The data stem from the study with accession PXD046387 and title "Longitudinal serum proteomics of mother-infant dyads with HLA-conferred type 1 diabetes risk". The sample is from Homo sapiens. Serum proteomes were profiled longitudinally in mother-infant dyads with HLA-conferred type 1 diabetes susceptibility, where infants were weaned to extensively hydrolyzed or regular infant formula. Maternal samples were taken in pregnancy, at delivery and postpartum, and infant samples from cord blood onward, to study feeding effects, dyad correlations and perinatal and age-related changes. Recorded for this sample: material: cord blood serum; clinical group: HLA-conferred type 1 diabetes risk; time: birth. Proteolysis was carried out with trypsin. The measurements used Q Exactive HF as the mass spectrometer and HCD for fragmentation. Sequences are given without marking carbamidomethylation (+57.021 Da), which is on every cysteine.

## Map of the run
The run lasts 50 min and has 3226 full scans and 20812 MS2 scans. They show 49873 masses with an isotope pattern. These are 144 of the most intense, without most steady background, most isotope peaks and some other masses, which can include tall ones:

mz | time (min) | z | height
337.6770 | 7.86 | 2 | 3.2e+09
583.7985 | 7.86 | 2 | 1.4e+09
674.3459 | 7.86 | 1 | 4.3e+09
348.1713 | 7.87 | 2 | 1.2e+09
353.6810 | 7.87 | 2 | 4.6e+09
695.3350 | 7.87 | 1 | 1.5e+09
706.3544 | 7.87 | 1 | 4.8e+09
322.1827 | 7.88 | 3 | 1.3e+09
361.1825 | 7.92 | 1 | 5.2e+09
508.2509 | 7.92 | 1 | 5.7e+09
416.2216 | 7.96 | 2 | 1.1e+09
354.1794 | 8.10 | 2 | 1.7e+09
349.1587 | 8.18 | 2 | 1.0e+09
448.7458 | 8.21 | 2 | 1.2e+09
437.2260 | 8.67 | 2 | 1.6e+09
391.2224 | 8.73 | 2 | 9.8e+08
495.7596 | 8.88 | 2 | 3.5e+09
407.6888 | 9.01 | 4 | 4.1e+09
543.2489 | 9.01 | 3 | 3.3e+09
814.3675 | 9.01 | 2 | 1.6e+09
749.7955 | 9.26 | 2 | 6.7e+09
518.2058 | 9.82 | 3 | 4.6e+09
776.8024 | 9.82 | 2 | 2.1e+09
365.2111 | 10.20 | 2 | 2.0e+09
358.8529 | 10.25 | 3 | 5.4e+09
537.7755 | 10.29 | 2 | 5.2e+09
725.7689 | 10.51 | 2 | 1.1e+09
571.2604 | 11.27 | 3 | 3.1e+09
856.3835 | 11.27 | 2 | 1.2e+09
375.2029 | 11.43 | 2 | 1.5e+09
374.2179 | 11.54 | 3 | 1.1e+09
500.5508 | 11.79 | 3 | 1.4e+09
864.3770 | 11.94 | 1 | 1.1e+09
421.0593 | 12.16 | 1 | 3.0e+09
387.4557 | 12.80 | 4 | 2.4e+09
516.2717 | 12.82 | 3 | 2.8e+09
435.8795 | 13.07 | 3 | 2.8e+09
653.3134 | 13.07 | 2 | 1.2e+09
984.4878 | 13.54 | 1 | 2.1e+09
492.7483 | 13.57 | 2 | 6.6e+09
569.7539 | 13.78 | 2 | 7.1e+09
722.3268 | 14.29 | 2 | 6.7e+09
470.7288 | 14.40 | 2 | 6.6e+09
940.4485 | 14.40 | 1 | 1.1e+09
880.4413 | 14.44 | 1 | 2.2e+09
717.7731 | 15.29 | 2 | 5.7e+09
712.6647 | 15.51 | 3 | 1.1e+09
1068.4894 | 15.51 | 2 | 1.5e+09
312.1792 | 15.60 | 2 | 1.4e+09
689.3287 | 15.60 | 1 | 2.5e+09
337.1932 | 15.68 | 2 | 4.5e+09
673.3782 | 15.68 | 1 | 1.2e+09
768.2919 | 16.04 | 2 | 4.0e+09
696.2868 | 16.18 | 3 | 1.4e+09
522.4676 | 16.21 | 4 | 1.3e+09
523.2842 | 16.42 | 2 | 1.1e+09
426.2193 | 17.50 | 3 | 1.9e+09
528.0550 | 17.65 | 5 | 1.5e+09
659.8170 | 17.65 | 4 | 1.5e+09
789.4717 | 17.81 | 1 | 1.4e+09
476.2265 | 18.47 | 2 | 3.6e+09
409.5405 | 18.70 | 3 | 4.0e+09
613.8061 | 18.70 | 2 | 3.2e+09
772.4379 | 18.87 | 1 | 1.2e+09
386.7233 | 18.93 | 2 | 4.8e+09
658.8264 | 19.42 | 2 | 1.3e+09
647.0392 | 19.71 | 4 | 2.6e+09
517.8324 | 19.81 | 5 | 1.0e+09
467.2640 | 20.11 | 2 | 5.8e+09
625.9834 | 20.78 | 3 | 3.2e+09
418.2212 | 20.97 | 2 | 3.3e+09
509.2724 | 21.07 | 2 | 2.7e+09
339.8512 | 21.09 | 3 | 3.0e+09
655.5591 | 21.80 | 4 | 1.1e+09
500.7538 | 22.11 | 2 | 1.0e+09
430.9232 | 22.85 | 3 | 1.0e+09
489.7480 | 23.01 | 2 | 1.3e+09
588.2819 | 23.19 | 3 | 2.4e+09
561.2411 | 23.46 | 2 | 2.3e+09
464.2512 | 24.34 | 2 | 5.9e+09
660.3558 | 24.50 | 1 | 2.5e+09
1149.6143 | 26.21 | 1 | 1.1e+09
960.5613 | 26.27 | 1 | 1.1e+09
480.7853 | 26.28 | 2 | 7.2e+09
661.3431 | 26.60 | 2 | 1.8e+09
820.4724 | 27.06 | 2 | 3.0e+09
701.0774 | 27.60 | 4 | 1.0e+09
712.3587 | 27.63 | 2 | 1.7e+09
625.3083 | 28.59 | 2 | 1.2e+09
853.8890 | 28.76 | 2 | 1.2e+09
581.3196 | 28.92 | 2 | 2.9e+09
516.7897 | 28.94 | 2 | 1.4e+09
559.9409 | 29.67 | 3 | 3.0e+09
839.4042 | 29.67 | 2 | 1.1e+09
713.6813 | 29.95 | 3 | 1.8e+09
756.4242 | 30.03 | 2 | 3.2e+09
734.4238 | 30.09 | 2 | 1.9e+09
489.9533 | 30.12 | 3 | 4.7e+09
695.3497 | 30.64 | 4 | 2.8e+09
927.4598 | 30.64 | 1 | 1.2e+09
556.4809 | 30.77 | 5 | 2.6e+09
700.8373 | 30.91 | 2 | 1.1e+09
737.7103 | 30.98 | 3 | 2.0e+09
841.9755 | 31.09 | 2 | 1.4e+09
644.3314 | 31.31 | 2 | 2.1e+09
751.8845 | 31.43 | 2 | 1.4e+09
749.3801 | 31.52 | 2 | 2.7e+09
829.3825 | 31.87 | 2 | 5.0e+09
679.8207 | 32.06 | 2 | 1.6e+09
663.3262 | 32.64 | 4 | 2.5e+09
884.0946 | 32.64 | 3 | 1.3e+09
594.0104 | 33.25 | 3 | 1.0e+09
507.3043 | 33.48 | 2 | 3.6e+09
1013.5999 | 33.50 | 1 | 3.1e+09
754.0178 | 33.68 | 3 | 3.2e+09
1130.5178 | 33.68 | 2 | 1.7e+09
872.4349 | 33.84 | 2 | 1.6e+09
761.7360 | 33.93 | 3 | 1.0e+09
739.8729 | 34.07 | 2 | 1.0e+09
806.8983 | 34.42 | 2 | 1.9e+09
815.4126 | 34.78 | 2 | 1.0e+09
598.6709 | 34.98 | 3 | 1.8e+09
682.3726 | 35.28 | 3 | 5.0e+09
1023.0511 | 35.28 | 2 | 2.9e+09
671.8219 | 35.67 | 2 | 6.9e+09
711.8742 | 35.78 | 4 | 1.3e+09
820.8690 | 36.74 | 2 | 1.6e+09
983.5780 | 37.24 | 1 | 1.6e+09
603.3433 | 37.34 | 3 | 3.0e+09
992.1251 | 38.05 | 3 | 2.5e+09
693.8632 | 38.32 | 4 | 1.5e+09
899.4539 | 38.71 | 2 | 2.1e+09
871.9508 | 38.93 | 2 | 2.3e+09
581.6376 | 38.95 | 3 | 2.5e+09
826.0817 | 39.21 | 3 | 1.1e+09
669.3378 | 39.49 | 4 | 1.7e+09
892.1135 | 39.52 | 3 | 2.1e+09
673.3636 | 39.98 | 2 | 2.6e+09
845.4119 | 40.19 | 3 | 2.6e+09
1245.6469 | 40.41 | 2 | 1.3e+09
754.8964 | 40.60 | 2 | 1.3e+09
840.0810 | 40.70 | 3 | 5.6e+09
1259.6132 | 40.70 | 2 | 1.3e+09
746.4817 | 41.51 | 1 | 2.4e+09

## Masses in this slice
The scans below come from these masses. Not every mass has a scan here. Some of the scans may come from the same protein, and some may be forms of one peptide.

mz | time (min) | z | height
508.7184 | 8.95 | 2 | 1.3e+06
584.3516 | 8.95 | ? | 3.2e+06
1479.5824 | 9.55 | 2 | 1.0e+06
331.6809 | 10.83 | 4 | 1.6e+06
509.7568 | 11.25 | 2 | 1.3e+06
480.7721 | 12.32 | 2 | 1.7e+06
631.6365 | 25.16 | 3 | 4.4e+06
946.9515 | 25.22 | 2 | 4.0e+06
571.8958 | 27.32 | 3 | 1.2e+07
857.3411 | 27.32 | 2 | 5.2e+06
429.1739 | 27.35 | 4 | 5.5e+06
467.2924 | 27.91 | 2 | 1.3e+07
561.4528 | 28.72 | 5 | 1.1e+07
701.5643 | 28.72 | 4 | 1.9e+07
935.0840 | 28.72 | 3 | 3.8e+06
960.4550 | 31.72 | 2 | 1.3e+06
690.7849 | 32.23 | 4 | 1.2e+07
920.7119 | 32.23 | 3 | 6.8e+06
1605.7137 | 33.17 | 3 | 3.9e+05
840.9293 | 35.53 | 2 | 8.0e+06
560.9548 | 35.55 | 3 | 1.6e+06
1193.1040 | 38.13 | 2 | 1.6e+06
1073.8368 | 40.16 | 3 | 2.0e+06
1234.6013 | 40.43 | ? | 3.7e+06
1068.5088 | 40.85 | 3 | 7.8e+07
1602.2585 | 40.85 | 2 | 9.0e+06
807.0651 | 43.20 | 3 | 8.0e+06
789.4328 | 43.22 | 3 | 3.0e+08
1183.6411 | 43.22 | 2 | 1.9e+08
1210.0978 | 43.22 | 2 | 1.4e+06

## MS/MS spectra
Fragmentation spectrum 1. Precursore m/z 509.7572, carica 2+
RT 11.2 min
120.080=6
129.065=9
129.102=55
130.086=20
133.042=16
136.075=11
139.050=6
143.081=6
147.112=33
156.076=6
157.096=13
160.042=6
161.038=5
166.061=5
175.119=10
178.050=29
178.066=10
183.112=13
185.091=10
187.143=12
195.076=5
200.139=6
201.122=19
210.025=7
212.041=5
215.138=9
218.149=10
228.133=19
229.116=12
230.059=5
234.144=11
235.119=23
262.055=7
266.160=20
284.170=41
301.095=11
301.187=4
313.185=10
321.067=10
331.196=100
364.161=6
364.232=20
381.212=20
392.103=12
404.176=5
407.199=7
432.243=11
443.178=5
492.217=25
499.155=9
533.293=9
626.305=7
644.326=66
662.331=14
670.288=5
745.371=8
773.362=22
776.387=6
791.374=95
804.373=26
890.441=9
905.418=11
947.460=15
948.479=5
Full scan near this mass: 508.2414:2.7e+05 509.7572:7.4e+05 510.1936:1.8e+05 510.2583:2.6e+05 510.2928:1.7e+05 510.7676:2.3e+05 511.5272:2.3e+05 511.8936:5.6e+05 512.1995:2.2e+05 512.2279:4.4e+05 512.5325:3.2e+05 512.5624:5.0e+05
Peptide matches:
1. AGVET(fo)TTPSK (confidence 80%)
2. AGVETT(fo)TPSK (confidence 10%)
The site of the modification is ambiguous.
From: Immunoglobulin lambda constant 2 (IGLC2, P0DOY2) (or a close relative)
Matched peaks (first sequence): {"b2": 129.07, "y1-H2O": 129.10, "y1-NH3": 130.09, "y1": 147.11, "internal-GV": 157.10, "internal-PS": 185.09, "a3": 200.14, "internal-VE-CO": 201.12, "b3": 228.13, "internal-VE": 229.12, "y2": 234.14, "y3-H2O": 313.19, "y3": 331.20, "y4": 432.24, "y5": 533.29, "y6-H2O": 644.33, "y6": 662.33, "y7-H2O": 773.36, "y7": 791.37, "y8": 890.44, "y9": 947.46}

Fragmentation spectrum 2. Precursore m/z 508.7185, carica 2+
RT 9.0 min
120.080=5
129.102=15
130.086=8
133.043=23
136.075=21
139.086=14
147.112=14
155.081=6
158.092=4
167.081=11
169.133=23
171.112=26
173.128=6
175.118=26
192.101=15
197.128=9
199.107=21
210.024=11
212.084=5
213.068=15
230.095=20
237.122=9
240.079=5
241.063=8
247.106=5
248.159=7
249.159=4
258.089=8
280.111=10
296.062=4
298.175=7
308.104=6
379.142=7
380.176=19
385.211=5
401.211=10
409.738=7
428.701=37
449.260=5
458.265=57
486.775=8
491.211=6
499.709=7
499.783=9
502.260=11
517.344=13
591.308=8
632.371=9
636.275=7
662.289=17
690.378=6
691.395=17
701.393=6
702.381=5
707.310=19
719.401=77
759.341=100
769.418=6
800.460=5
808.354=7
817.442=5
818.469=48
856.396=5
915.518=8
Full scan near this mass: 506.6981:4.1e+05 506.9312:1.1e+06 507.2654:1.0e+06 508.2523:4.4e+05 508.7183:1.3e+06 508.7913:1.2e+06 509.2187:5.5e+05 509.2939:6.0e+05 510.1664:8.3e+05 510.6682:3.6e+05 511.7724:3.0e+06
Peptide matches:
1. CPPCTPER (confidence 99%)
From: Insulin-like growth factor-binding protein 2 (IGFBP2, P18065)
Matched peaks: {"a1": 133.04, "y1-NH3": 158.09, "y1": 175.12, "a2": 230.10, "b2-H2O": 240.08, "b2": 258.09, "y6 2+": 380.18, "y3": 401.21, "y7 2+": 428.70, "prec-H2O 2+": 499.71, "y4": 502.26, "y5": 662.29, "y6": 759.34, "y7": 856.40}

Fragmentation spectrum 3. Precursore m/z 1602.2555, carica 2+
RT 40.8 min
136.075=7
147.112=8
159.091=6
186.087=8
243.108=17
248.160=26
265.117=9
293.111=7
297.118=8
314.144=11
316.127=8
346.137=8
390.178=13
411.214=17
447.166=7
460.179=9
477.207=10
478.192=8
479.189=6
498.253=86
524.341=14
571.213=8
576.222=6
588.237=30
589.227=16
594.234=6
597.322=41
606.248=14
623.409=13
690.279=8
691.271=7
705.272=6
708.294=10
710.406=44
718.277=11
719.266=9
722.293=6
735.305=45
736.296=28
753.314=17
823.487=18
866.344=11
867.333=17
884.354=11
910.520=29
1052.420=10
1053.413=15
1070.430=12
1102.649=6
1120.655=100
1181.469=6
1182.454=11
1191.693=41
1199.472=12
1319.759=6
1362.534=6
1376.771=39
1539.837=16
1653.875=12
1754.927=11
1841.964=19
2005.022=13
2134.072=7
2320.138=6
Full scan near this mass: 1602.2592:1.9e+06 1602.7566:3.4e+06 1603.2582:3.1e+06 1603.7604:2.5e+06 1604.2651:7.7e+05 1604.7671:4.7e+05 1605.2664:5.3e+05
Peptide matches:
1. EYANQFMWEYSTNYGQAPLSLLVSYTK (confidence 99%)
From: Vitamin D-binding protein (GC, P02774)
Matched peaks: {"imm. Y": 136.08, "y1": 147.11, "imm. W": 159.09, "internal-AN": 186.09, "internal-NQ": 243.11, "y2": 248.16, "a2": 265.12, "b2": 293.11, "internal-ANQ": 314.14, "internal-WE": 316.13, "b3-H2O": 346.14, "internal-NQF": 390.18, "internal-MWE": 447.17, "b4-H2O": 460.18, "internal-YANQ": 477.21, "b4": 478.19, "internal-WEY": 479.19, "y4": 498.25, "internal-PLSLL": 524.34, "b5-H2O": 588.24, "b5-NH3": 589.23, "internal-FMWE": 594.23, "y5": 597.32, "b5": 606.25, "internal-PLSLLV": 623.41, "y6": 710.41, "b6-H2O": 735.31, "b6-NH3": 736.30, "b6": 753.31, "y7": 823.49, "b7-H2O": 866.34, "b7-NH3": 867.33, "b7": 884.35, "y8": 910.52, "b8-H2O": 1052.42, "b8-NH3": 1053.41, "b8": 1070.43, "y10-H2O": 1102.65, "y10": 1120.66, "b9-H2O": 1181.47, "b9-NH3": 1182.45, "y11": 1191.69, "b9": 1199.47, "y12": 1319.76, "b10": 1362.53, "y13": 1376.77, "y14": 1539.84, "y15": 1653.88, "y16": 1754.93, "y17": 1841.96, "y18": 2005.02, "y19": 2134.07, "y20": 2320.14}

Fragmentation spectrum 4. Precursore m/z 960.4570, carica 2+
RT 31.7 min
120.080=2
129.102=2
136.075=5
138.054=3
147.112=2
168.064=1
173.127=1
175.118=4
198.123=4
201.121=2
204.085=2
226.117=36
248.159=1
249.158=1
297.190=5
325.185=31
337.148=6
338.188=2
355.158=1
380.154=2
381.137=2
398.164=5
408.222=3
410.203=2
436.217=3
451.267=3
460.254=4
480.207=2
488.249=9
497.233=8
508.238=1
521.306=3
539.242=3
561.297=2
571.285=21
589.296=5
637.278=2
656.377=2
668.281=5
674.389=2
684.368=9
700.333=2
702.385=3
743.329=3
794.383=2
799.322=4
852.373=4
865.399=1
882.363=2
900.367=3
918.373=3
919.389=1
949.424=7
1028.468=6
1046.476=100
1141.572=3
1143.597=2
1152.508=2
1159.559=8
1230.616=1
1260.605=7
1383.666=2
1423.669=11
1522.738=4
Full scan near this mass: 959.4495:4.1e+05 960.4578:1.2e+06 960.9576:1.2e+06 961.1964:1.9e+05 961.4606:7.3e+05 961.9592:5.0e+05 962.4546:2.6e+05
Peptide matches:
1. (carb)-EPQVYTLPPSQEEMTK (confidence 85%)
From: Immunoglobulin heavy constant gamma 4 (IGHG4, P01861)
Matched peaks: {"y1-H2O": 129.10, "imm. Y": 136.08, "y1": 147.11, "internal-PQ-CO": 198.12, "internal-PQ": 226.12, "y2": 248.16, "internal-PQV": 325.19, "b3-H2O": 380.15, "b3-NH3": 381.14, "b3": 398.16, "internal-PPSQ": 410.20, "b4-NH3": 480.21, "internal-PQVY": 488.25, "b4": 497.23, "y4": 508.24, "internal-PPSQE": 539.24, "internal-PQVYT": 589.30, "y5": 637.28, "internal-PPSQEE": 668.28, "b6-H2O": 743.33, "y7": 852.37, "y8": 949.42, "y9-H2O": 1028.47, "y9": 1046.48, "y10": 1159.56, "y11": 1260.61, "y12": 1423.67, "y13": 1522.74}

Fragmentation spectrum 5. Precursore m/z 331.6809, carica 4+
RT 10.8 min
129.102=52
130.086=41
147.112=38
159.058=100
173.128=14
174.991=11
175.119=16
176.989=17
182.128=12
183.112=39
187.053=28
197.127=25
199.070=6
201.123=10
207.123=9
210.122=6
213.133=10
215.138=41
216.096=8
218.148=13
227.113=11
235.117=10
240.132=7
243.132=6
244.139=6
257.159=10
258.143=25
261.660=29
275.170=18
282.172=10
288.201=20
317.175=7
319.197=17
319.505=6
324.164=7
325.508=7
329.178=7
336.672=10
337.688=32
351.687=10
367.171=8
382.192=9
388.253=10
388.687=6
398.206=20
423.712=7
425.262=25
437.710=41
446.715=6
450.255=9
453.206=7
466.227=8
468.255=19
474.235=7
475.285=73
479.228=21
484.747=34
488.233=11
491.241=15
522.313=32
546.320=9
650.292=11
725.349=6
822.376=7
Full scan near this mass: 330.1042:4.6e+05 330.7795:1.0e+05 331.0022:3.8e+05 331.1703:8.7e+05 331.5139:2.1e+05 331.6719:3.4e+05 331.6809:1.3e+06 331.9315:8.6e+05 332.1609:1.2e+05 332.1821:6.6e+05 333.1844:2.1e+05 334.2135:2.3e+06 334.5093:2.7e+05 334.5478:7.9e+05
Peptide matches:
1. LELSRPHGDTAK (confidence 99%)
From: Gamma-glutamyl hydrolase (GGH, Q92820)
Matched peaks: {"y1-H2O": 129.10, "y1-NH3": 130.09, "y1": 147.11, "y2-NH3": 201.12, "a2": 215.14, "y2": 218.15, "b2": 243.13, "y3": 319.20, "y9 2+": 484.75, "y5": 491.24, "y7": 725.35}

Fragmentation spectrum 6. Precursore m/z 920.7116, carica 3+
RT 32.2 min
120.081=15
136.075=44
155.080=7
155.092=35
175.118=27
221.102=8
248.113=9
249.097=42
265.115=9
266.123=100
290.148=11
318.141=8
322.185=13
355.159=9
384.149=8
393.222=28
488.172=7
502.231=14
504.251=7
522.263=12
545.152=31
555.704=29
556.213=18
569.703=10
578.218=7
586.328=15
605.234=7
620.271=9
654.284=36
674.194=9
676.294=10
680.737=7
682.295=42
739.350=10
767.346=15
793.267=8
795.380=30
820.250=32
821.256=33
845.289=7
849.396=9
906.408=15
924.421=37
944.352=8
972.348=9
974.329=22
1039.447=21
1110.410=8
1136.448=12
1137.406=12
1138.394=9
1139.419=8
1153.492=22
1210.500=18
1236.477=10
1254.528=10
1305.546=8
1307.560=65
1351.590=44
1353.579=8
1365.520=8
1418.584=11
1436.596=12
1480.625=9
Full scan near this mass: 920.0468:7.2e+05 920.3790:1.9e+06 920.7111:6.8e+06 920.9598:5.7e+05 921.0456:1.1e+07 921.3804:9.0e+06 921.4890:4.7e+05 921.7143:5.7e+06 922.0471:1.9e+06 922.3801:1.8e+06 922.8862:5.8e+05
Peptide matches:
1. HQPQEFPTYVEPTNDEICEAFR with an iron(III) ion in place of three protons (+52.911 Da) (unlocalised) (confidence 90%)
From: Vitamin D-binding protein (GC, P02774)
Matched peaks: {"imm. F": 120.08, "imm. Y": 136.08, "y1": 175.12, "b2-H2O": 248.11, "b2-NH3": 249.10, "internal-TY": 265.12, "b2": 266.12, "y2": 322.19, "y3": 393.22, "y4-H2O": 504.25, "y4": 522.26, "y11 2+": 676.29, "y5": 682.30, "y6": 795.38, "b6": 820.25, "b6 13C": 821.26, "y7-H2O": 906.41, "y7": 924.42, "y8": 1039.45, "y9-NH3": 1136.45, "y9": 1153.49, "y10": 1254.53, "y11": 1351.59, "y12": 1480.63}

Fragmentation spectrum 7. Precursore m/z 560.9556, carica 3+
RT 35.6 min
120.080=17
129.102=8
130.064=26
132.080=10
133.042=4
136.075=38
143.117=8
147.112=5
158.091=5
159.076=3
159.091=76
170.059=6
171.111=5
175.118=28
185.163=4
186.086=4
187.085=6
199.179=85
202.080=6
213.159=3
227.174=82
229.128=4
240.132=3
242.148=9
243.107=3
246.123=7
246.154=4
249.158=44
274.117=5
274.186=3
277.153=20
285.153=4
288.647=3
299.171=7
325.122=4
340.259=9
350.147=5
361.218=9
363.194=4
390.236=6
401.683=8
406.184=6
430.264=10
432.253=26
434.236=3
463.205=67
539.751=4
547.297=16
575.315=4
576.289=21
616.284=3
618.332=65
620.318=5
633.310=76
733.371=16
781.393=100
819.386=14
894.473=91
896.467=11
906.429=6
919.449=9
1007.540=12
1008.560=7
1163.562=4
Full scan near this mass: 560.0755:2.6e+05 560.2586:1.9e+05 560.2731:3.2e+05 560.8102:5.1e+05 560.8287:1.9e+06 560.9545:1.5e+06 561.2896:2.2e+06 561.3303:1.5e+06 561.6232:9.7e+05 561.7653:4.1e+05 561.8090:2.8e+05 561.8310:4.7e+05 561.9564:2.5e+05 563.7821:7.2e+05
Peptide matches:
1. YILQGVTSWGLGCAR (confidence 99%)
From: Plasminogen (PLG, P00747) (or a close relative)
Matched peaks: {"imm. C(cam)": 133.04, "imm. Y": 136.08, "y1-NH3": 158.09, "imm. W": 159.09, "y1": 175.12, "y2-NH3": 229.13, "y2": 246.15, "a2": 249.16, "b2": 277.15, "internal-QGV": 285.15, "y5 2+": 288.65, "internal-LQG": 299.17, "b3": 390.24, "y7-NH3 2+": 401.68, "y3": 406.18, "y4": 463.21, "b5": 575.32, "y5": 576.29, "y6-NH3": 616.28, "y6": 633.31, "y7": 819.39, "y11": 1163.56}

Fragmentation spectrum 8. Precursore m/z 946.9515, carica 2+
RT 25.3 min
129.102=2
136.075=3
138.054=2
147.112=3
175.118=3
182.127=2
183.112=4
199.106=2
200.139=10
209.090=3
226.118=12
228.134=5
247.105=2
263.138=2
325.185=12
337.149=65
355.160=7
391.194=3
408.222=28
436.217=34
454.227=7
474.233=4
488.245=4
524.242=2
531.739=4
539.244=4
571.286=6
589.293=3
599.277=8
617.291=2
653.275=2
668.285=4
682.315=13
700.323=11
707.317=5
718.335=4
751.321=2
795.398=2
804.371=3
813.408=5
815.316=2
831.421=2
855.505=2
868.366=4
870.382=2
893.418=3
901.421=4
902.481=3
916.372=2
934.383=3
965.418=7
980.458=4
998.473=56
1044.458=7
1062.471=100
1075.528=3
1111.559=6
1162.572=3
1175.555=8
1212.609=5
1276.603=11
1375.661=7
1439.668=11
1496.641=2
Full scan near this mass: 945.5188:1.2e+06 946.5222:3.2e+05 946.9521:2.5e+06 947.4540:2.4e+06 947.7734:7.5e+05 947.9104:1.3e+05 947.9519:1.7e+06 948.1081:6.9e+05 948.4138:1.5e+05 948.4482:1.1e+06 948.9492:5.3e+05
Peptide matches:
1. EPQVYTLPPSQEEM(ox)TK (confidence 99%)
From: Immunoglobulin heavy constant gamma 4 (IGHG4, P01861)
Matched peaks: {"y1-H2O": 129.10, "imm. Y": 136.08, "y1": 147.11, "a2": 199.11, "internal-QV-CO": 200.14, "b2-H2O": 209.09, "internal-PQ": 226.12, "internal-QV": 228.13, "internal-VY": 263.14, "internal-PQV": 325.19, "b3-H2O": 337.15, "b3": 355.16, "internal-QVY": 391.19, "b4-H2O": 436.22, "b4": 454.23, "internal-PQVY": 488.25, "y9 2+": 531.74, "internal-PPSQE": 539.24, "a5": 589.29, "b5-H2O": 599.28, "b5": 617.29, "y5": 653.28, "internal-PPSQEE": 668.29, "b6-H2O": 700.32, "b6": 718.34, "y7-CH4SO": 804.37, "b7-H2O": 813.41, "b7": 831.42, "y7": 868.37, "y8-CH4SO": 901.42, "y8": 965.42, "y9-CH4SO": 998.47, "y9-H2O": 1044.46, "y9": 1062.47, "y10-CH4SO": 1111.56, "y10": 1175.56, "y11-CH4SO": 1212.61, "y11": 1276.60, "y12-CH4SO": 1375.66, "y12": 1439.67}

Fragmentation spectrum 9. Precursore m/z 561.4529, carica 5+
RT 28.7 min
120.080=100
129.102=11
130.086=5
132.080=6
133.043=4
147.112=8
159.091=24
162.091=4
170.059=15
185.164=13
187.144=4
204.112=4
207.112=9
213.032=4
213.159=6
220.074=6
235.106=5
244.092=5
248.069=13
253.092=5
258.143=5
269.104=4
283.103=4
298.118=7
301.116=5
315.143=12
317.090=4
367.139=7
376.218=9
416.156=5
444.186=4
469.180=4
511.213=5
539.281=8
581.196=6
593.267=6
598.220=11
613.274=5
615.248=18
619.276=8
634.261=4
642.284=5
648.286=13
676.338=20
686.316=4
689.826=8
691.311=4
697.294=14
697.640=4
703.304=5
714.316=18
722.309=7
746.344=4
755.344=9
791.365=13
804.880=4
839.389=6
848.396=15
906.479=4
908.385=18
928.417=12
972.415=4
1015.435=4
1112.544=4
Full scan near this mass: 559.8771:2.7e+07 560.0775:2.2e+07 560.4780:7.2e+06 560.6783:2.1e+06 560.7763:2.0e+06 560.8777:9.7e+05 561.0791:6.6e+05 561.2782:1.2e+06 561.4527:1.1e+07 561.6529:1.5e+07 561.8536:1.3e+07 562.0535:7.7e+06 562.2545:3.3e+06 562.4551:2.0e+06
Peptide matches:
1. WQEGNVFSCSVMHEALHN(deam)HYTQK (confidence 99%)
From: Immunoglobulin heavy constant gamma 4 (IGHG4, P01861)
Matched peaks: {"imm. F": 120.08, "y1-H2O": 129.10, "y1-NH3": 130.09, "imm. C(cam)": 133.04, "y1": 147.11, "imm. W": 159.09, "internal-FS-CO": 207.11, "internal-SC-CO": 220.07, "internal-FS": 235.11, "internal-SC": 248.07, "internal-HN(deam)": 253.09, "y2-NH3": 258.14, "internal-MH": 269.10, "b2-NH3": 298.12, "b2": 315.14, "y3": 376.22, "internal-N(deam)HY": 416.16, "b3": 444.19, "y4": 539.28, "b5-NH3": 598.22, "b5": 615.25, "y15 3+": 619.28, "y16 3+": 648.29, "y5": 676.34, "y11 2+": 689.83, "b6-NH3": 697.29, "b6": 714.32, "y12-H2O 2+": 746.34, "y12 2+": 755.34, "y6": 791.37, "y13 2+": 804.88, "y14-H2O 2+": 839.39, "y14 2+": 848.40, "y7": 928.42, "y9": 1112.54}

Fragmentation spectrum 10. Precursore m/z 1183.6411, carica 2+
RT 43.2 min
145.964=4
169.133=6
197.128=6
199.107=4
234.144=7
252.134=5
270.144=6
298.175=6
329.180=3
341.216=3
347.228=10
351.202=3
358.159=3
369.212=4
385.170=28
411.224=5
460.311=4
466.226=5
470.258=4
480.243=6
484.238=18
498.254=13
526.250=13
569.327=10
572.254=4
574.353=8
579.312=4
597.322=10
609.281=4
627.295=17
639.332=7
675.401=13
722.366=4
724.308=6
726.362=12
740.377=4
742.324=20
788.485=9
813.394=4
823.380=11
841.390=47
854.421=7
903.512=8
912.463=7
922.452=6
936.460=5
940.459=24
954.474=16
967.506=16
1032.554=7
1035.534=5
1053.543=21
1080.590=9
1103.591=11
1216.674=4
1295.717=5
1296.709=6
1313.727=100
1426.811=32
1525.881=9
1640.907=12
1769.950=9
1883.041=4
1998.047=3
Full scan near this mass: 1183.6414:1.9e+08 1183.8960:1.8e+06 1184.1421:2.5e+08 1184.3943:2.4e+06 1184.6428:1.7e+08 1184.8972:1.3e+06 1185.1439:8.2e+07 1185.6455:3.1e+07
Peptide matches:
1. VPTADLEDVLPLAEDITNILSK (confidence 99%)
From: Vitamin D-binding protein (GC, P02774)
Matched peaks: {"a2": 169.13, "b2": 197.13, "internal-PT": 199.11, "y2": 234.14, "internal-PTA-H2O": 252.13, "internal-PTA": 270.14, "b3": 298.18, "internal-ITN": 329.18, "a4": 341.22, "y3": 347.23, "b4-H2O": 351.20, "internal-DLE": 358.16, "b4": 369.21, "internal-PTAD": 385.17, "internal-PLAE": 411.22, "y4": 460.31, "b5-H2O": 466.23, "b5": 484.24, "internal-PTADL": 498.25, "internal-PLAED": 526.25, "a6": 569.33, "y5": 574.35, "b6-H2O": 579.31, "b6": 597.32, "internal-PTADLE": 627.30, "internal-PLAEDI": 639.33, "y6": 675.40, "b7": 726.36, "y7": 788.49, "a8": 813.39, "b8-H2O": 823.38, "b8": 841.39, "y8": 903.51, "a9": 912.46, "b9-H2O": 922.45, "b9": 940.46, "y9": 1032.55, "b10-H2O": 1035.53, "b10": 1053.54, "y10": 1103.59, "y11": 1216.67, "y12-H2O": 1295.72, "y12-NH3": 1296.71, "y12": 1313.73, "y13": 1426.81, "y14": 1525.88, "y15": 1640.91, "y16": 1769.95, "y17": 1883.04, "y18": 1998.05}

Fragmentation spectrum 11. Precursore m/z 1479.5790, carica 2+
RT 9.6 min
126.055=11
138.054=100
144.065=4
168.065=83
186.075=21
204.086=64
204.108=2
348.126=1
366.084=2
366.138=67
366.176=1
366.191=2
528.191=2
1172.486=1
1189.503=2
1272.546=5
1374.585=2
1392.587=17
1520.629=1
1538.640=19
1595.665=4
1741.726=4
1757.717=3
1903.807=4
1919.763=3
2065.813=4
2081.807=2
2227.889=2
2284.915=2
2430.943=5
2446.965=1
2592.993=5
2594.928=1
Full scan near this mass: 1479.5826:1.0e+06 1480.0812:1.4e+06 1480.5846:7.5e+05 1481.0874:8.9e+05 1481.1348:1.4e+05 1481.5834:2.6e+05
Peptide matches: none found

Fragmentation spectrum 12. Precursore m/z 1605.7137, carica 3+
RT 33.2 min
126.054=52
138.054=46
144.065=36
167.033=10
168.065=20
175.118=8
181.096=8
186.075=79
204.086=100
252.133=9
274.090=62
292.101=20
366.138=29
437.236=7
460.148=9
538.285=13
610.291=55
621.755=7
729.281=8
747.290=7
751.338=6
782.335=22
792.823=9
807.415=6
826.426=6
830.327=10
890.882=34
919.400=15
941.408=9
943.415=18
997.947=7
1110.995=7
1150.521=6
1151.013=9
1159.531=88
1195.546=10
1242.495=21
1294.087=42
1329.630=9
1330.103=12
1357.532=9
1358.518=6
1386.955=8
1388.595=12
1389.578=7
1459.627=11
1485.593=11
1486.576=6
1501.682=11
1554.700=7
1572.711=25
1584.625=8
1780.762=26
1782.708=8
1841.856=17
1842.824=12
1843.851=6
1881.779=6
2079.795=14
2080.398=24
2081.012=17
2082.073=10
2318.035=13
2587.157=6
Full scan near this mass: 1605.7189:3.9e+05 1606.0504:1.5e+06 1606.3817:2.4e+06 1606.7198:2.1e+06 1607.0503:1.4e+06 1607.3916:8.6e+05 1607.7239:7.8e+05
Peptide matches:
1. IPSCDSSPVSTEQLAPTAPPELTPVVQDCYHGDGQSYR with O-linked sugar of composition HexNAc1Hex1NeuAc1 (+656.228 Da) (unlocalised) (confidence 90%)
From: Plasminogen (PLG, P00747)
Matched peaks: {"HexNAc fragment": 138.05, "HexNAc fragment": 144.07, "HexNAc-2H2O": 168.07, "y1": 175.12, "HexNAc-H2O": 186.08, "HexNAc": 204.09, "NeuAc-H2O": 274.09, "NeuAc": 292.10, "HexHexNAc": 366.14, "internal-PPEL": 437.24, "internal-PSCD": 460.15, "internal-PPELT": 538.29, "y5": 610.29, "y10 2+": 621.76, "b7-H2O": 729.28, "b7": 747.29, "y7": 782.34, "y13 2+": 792.82, "y15 2+": 890.88, "y8": 919.40, "y16 2+": 941.41, "b9": 943.42, "y17 2+": 997.95, "y19 2+": 1111.00, "y20-H2O 2+": 1150.52, "y20-NH3 2+": 1151.01, "y20 2+": 1159.53, "y10": 1242.50, "y23 2+": 1294.09, "y24 2+": 1329.63, "y11": 1357.53, "Y0 3+": 1386.96, "b13": 1388.60, "y12": 1485.59, "b14": 1501.68, "b15-H2O": 1554.70, "b15": 1572.71, "y13": 1584.63, "y15": 1780.76, "b18": 1841.86, "y34-NH3 2+": 1842.82, "y20": 2318.04, "y23": 2587.16}

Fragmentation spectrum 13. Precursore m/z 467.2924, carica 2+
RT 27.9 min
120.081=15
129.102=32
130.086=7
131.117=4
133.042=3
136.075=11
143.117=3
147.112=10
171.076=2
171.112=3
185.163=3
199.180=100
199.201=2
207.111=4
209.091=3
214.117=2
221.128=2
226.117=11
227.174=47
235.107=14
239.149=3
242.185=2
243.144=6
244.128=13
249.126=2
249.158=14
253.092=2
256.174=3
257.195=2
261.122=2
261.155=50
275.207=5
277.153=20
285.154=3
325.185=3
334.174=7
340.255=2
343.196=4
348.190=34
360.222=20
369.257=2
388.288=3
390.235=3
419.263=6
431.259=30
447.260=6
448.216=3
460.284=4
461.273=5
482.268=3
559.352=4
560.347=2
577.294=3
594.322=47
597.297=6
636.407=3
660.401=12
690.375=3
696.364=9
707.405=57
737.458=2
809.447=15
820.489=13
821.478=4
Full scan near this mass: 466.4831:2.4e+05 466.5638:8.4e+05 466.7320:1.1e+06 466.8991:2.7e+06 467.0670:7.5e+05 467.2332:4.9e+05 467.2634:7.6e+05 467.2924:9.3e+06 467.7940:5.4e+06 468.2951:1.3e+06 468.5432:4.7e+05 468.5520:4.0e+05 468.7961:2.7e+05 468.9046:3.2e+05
Peptide matches:
1. LLYGLLGGK (confidence 99%)
From: Tenascin-X (TNXB, P22105)
Matched peaks: {"y1-H2O": 129.10, "y1-NH3": 130.09, "imm. Y": 136.08, "internal-GL-CO": 143.12, "y1": 147.11, "internal-GL": 171.11, "a2": 199.18, "b2": 227.17, "y3-H2O": 243.14, "y3-NH3": 244.13, "internal-LY-CO": 249.16, "y3": 261.16, "internal-LY": 277.15, "internal-LYG": 334.17, "b3": 390.24, "a4": 419.26, "b4": 447.26, "b5": 560.35, "y7-NH3": 690.38, "y7": 707.41, "y8": 820.49}

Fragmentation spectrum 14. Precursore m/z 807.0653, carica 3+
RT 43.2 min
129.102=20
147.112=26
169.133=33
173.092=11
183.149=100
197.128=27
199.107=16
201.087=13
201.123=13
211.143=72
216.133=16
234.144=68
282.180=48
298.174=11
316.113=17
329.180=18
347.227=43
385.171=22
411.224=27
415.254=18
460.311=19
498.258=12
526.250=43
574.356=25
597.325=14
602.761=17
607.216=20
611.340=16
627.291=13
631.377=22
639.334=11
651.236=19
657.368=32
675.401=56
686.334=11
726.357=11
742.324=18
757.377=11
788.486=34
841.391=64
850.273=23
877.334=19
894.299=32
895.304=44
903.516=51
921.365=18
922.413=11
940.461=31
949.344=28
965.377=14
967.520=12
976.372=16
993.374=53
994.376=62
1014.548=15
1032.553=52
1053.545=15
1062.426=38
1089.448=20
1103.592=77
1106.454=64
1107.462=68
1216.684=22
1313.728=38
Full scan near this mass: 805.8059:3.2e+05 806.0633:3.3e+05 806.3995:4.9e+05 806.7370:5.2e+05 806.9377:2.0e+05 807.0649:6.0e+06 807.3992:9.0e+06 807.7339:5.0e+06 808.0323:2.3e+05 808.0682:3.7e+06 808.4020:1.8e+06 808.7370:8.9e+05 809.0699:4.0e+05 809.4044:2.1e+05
Relative to scan 10, this peptide measures about 52.91 Da heavier. Shared peaks include scan 10's y5, y6, y7, y8, y9, y10, y11 and y12. Shifted by that mass: that scan's b8 to 894.30, b9 to 993.37, b10 to 1106.45.
Peptide matches:
1. VPTADLEDVLPLAEDITNILSK, carrying an iron(III) ion in place of three protons (+52.911 Da) at an undetermined site (confidence 90%)
From: Vitamin D-binding protein (GC, P02774)
Matched peaks: {"y1-H2O": 129.10, "y1": 147.11, "a2": 169.13, "internal-TA": 173.09, "internal-LP-CO": 183.15, "b2": 197.13, "internal-PT": 199.11, "internal-AE": 201.09, "internal-LS": 201.12, "internal-LP": 211.14, "y2-H2O": 216.13, "y2": 234.14, "internal-PLA": 282.18, "b3": 298.17, "internal-AED": 316.11, "internal-ITN": 329.18, "y3": 347.23, "internal-PTAD": 385.17, "internal-PLAE": 411.22, "y4": 460.31, "internal-PTADL": 498.26, "internal-PLAED": 526.25, "y5": 574.36, "b6": 597.33, "internal-PLAEDI": 639.33, "y12 2+": 657.37, "y6": 675.40, "b7": 726.36, "y7": 788.49, "b8": 894.30, "y8": 903.52, "a9": 965.38, "b9": 993.37, "b9 13C": 994.38, "y9-H2O": 1014.55, "y9": 1032.55, "y10": 1103.59, "b10": 1106.45, "b10 13C": 1107.46, "y11": 1216.68, "y12": 1313.73}

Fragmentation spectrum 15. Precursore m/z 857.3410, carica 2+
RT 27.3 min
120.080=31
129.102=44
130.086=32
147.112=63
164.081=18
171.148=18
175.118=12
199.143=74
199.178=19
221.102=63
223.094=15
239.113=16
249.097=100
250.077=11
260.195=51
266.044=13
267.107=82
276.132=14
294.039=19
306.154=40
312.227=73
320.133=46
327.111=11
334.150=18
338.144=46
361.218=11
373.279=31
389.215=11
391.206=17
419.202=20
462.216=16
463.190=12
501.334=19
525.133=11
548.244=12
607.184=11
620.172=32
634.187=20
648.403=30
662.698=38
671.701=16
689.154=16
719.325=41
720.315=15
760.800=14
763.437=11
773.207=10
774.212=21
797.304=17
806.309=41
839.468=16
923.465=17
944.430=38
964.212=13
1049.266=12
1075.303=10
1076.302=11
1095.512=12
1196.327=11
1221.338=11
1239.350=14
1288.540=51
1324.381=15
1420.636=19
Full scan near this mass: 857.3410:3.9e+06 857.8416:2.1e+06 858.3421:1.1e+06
Peptide matches:
1. EHAVEGDCDFQLLK + an iron(III) ion in place of three protons (+52.911 Da) (site open) (confidence 90%)
From: Alpha-2-HS-glycoprotein (AHSG, P02765)
Matched peaks: {"imm. F": 120.08, "y1-H2O": 129.10, "y1-NH3": 130.09, "y1": 147.11, "a2": 239.11, "b2-H2O": 249.10, "y2": 260.20, "b2": 267.11, "internal-FQ": 276.13, "b3-H2O": 320.13, "b3": 338.14, "y3": 373.28, "internal-FQL": 389.22, "b4-H2O": 419.20, "y4": 501.33, "y5": 648.40, "b11-NH3 2+": 662.70, "y6": 763.44, "b7-H2O": 773.21, "y7": 923.47, "y9": 1095.51, "b11-NH3": 1324.38}

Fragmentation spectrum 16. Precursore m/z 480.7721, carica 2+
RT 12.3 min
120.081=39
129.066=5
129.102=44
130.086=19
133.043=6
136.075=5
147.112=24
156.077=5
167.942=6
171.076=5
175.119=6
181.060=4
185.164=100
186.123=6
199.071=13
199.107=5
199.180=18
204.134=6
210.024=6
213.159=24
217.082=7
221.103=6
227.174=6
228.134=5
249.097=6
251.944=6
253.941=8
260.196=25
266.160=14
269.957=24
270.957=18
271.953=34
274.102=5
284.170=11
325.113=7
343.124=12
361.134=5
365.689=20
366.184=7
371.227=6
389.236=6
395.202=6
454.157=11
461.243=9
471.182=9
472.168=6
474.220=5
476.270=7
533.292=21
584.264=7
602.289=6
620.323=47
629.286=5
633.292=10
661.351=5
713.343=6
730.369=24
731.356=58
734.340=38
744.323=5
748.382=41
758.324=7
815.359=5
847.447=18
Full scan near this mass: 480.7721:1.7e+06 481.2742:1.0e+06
Peptide matches:
1. LVQSGSELK (confidence 99%)
From: Immunoglobulin heavy variable 7-4-1 (IGHV7-4-1, A0A0J9YVY3)
Matched peaks: {"y1-H2O": 129.10, "y1-NH3": 130.09, "y1": 147.11, "a2": 185.16, "internal-SE-H2O": 199.07, "b2": 213.16, "internal-SE": 217.08, "internal-VQ": 228.13, "y2": 260.20, "internal-GSE": 274.10, "internal-SGSE": 361.13, "y7-H2O 2+": 365.69, "y7-NH3 2+": 366.18, "y3-H2O": 371.23, "y3": 389.24, "y4": 476.27, "y5": 533.29, "y6": 620.32, "y7-H2O": 730.37, "y7-NH3": 731.36, "y7": 748.38, "y8": 847.45}

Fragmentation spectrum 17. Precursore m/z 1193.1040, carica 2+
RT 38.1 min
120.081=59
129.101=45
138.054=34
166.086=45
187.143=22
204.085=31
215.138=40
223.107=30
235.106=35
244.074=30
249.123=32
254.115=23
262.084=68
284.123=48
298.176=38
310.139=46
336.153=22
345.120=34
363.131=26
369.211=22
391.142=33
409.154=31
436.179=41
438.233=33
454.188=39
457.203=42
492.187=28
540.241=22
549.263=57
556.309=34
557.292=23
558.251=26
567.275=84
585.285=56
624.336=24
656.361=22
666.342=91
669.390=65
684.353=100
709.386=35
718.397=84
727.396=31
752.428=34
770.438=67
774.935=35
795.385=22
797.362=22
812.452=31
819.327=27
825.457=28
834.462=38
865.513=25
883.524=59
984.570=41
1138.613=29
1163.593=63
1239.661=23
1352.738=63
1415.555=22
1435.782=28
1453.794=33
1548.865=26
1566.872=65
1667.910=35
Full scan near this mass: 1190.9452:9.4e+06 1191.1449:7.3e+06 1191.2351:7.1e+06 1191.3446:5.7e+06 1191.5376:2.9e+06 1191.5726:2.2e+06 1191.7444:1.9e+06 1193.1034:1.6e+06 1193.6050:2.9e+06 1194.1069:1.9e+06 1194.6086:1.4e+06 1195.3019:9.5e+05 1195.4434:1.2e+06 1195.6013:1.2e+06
Peptide matches:
1. ESGPTLVKPTQTLTLTCTFSGF (confidence 99%)
From: Immunoglobulin heavy variable 2-5 (IGHV2-5, P01817)
Matched peaks: {"imm. F": 120.08, "y1": 166.09, "internal-TL-CO": 187.14, "internal-TL": 215.14, "y2": 223.11, "internal-FS": 235.11, "internal-TC-H2O": 244.07, "internal-TF": 249.12, "internal-TC": 262.08, "y3": 310.14, "internal-TFS": 336.15, "internal-TCT-H2O": 345.12, "internal-TCT": 363.13, "internal-GPTL": 369.21, "internal-CTF-H2O": 391.14, "internal-CTF": 409.15, "b5-H2O": 454.19, "y4": 457.20, "y5-H2O": 540.24, "a6": 557.29, "y5": 558.25, "b6-H2O": 567.28, "b6": 585.29, "a7": 656.36, "b7-H2O": 666.34, "b7": 684.35, "b14-H2O 2+": 718.40, "b14 2+": 727.40, "b15-H2O 2+": 774.94, "b8": 812.45, "y7": 819.33, "b16-H2O 2+": 825.46, "b16 2+": 834.46, "b11": 1138.61, "b12": 1239.66, "b13": 1352.74, "b14-H2O": 1435.78, "b14": 1453.79, "b15-H2O": 1548.87, "b15": 1566.87, "b16": 1667.91}

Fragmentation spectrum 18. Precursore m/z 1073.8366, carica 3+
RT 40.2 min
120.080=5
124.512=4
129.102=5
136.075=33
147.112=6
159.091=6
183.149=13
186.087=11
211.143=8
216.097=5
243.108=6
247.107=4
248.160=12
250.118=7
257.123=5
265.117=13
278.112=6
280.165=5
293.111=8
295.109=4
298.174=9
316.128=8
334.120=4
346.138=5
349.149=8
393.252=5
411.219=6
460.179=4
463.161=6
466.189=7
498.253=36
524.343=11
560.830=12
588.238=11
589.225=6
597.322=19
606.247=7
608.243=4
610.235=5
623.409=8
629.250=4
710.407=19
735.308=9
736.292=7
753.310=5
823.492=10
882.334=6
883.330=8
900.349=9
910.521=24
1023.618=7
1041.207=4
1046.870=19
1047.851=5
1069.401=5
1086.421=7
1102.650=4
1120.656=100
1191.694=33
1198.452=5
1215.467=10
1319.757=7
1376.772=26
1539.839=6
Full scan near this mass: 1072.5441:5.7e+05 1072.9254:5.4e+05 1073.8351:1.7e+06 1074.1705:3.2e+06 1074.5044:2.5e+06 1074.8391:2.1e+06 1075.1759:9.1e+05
Relative to scan 3, the neutral mass is about 15.99 Da heavier. The peaks in common include that scan's y6, y7, y8, y10, y11, y12, y13 and y14. Moved by the same mass: that scan's b7 to 900.35, b8 to 1086.42, b9 to 1215.47.
Peptide matches:
1. EYANQFM(ox)WEYSTNYGQAPLSLLVSYTK (confidence 99%)
From: Vitamin D-binding protein (GC, P02774)
Matched peaks: {"imm. F": 120.08, "y1-H2O": 129.10, "imm. Y": 136.08, "y1": 147.11, "imm. W": 159.09, "internal-PL-CO": 183.15, "internal-AN": 186.09, "internal-PL": 211.14, "internal-TN": 216.10, "internal-NQ": 243.11, "y2": 248.16, "internal-NY-CO": 250.12, "internal-GQA": 257.12, "a2": 265.12, "internal-NY": 278.11, "internal-PLS-H2O": 280.17, "b2": 293.11, "internal-FM(ox)": 295.11, "internal-PLS": 298.17, "internal-WE": 316.13, "internal-M(ox)W": 334.12, "b3-H2O": 346.14, "internal-YAN": 349.15, "y3": 411.22, "b4-H2O": 460.18, "internal-M(ox)WE": 463.16, "internal-YSTN": 466.19, "y4": 498.25, "internal-PLSLL": 524.34, "y10 2+": 560.83, "b5-H2O": 588.24, "b5-NH3": 589.23, "y5": 597.32, "b5": 606.25, "internal-PLSLLV": 623.41, "y6": 710.41, "b6-H2O": 735.31, "b6-NH3": 736.29, "b6": 753.31, "y7": 823.49, "b7-H2O": 882.33, "b7-NH3": 883.33, "b7": 900.35, "y8": 910.52, "y9": 1023.62, "b8-NH3": 1069.40, "b8": 1086.42, "y10-H2O": 1102.65, "y10": 1120.66, "y11": 1191.69, "b9-NH3": 1198.45, "b9": 1215.47, "y12": 1319.76, "y13": 1376.77, "y14": 1539.84}

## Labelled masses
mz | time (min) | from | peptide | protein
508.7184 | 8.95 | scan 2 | CPPCTPER | IGFBP2
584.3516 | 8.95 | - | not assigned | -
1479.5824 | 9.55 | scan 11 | not assigned | -
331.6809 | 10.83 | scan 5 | LELSRPHGDTAK | GGH
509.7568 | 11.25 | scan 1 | AGVET(fo)TTPSK (site uncertain) | IGLC2 (or a close relative)
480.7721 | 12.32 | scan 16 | LVQSGSELK | IGHV7-4-1
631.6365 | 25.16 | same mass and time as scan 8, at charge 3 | EPQVYTLPPSQEEM(ox)TK | IGHG4
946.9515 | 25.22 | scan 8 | EPQVYTLPPSQEEM(ox)TK | IGHG4
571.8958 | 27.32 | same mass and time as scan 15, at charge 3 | EHAVEGDCDFQLLK + an iron(III) ion in place of three protons (+52.911 Da) (site open) | AHSG
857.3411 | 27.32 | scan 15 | EHAVEGDCDFQLLK, carrying an iron(III) ion in place of three protons (+52.911 Da) at an undetermined site | AHSG
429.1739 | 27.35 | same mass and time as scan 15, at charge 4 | EHAVEGDCDFQLLK with an iron(III) ion in place of three protons (+52.911 Da) (unlocalised) | AHSG
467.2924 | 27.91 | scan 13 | LLYGLLGGK | TNXB
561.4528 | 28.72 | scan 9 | WQEGNVFSCSVMHEALHN(deam)HYTQK | IGHG4
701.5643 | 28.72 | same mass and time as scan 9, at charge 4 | WQEGNVFSCSVMHEALHN(deam)HYTQK | IGHG4
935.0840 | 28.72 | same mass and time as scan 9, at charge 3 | WQEGNVFSCSVMHEALHN(deam)HYTQK | IGHG4
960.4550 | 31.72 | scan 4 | (carb)-EPQVYTLPPSQEEMTK | IGHG4
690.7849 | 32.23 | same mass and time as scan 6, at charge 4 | HQPQEFPTYVEPTNDEICEAFR and an iron(III) ion in place of three protons (+52.911 Da), position not fixed by the fragments | GC
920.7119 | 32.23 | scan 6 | HQPQEFPTYVEPTNDEICEAFR + an iron(III) ion in place of three protons (+52.911 Da) (site open) | GC
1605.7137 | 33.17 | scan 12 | IPSCDSSPVSTEQLAPTAPPELTPVVQDCYHGDGQSYR, carrying O-linked sugar of composition HexNAc1Hex1NeuAc1 (+656.228 Da) at an undetermined site | PLG
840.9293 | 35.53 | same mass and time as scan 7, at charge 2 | YILQGVTSWGLGCAR | PLG (or a close relative)
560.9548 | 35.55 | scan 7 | YILQGVTSWGLGCAR | PLG (or a close relative)
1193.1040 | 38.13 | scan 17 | ESGPTLVKPTQTLTLTCTFSGF | IGHV2-5
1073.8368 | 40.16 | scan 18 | EYANQFM(ox)WEYSTNYGQAPLSLLVSYTK | GC
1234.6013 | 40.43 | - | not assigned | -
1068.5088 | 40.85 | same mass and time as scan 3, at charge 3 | EYANQFMWEYSTNYGQAPLSLLVSYTK | GC
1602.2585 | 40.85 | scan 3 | EYANQFMWEYSTNYGQAPLSLLVSYTK | GC
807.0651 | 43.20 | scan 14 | VPTADLEDVLPLAEDITNILSK and an iron(III) ion in place of three protons (+52.911 Da), position not fixed by the fragments | GC
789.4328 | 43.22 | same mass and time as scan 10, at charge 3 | VPTADLEDVLPLAEDITNILSK | GC
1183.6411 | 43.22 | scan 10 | VPTADLEDVLPLAEDITNILSK | GC
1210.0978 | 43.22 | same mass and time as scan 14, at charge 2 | VPTADLEDVLPLAEDITNILSK with an iron(III) ion in place of three protons (+52.911 Da) (unlocalised) | GC

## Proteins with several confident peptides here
- Scans 3, 6, 10, 14 and 18: 3 peptides of Vitamin D-binding protein (GC, P02774). These scans cover residues 128-149, 154-180 and 243-264 of its 474 residues.
- Scans 4, 8 and 9: 2 peptides of Immunoglobulin heavy constant gamma 4 (IGHG4, P01861). These scans cover residues 225-240 and 297-319 of its 396 residues.
- Scans 7 and 12: 2 peptides of Plasminogen (PLG, P00747). These scans cover residues 349-386 and 772-786 of its 810 residues. 1 of the peptides could also come from a close relative.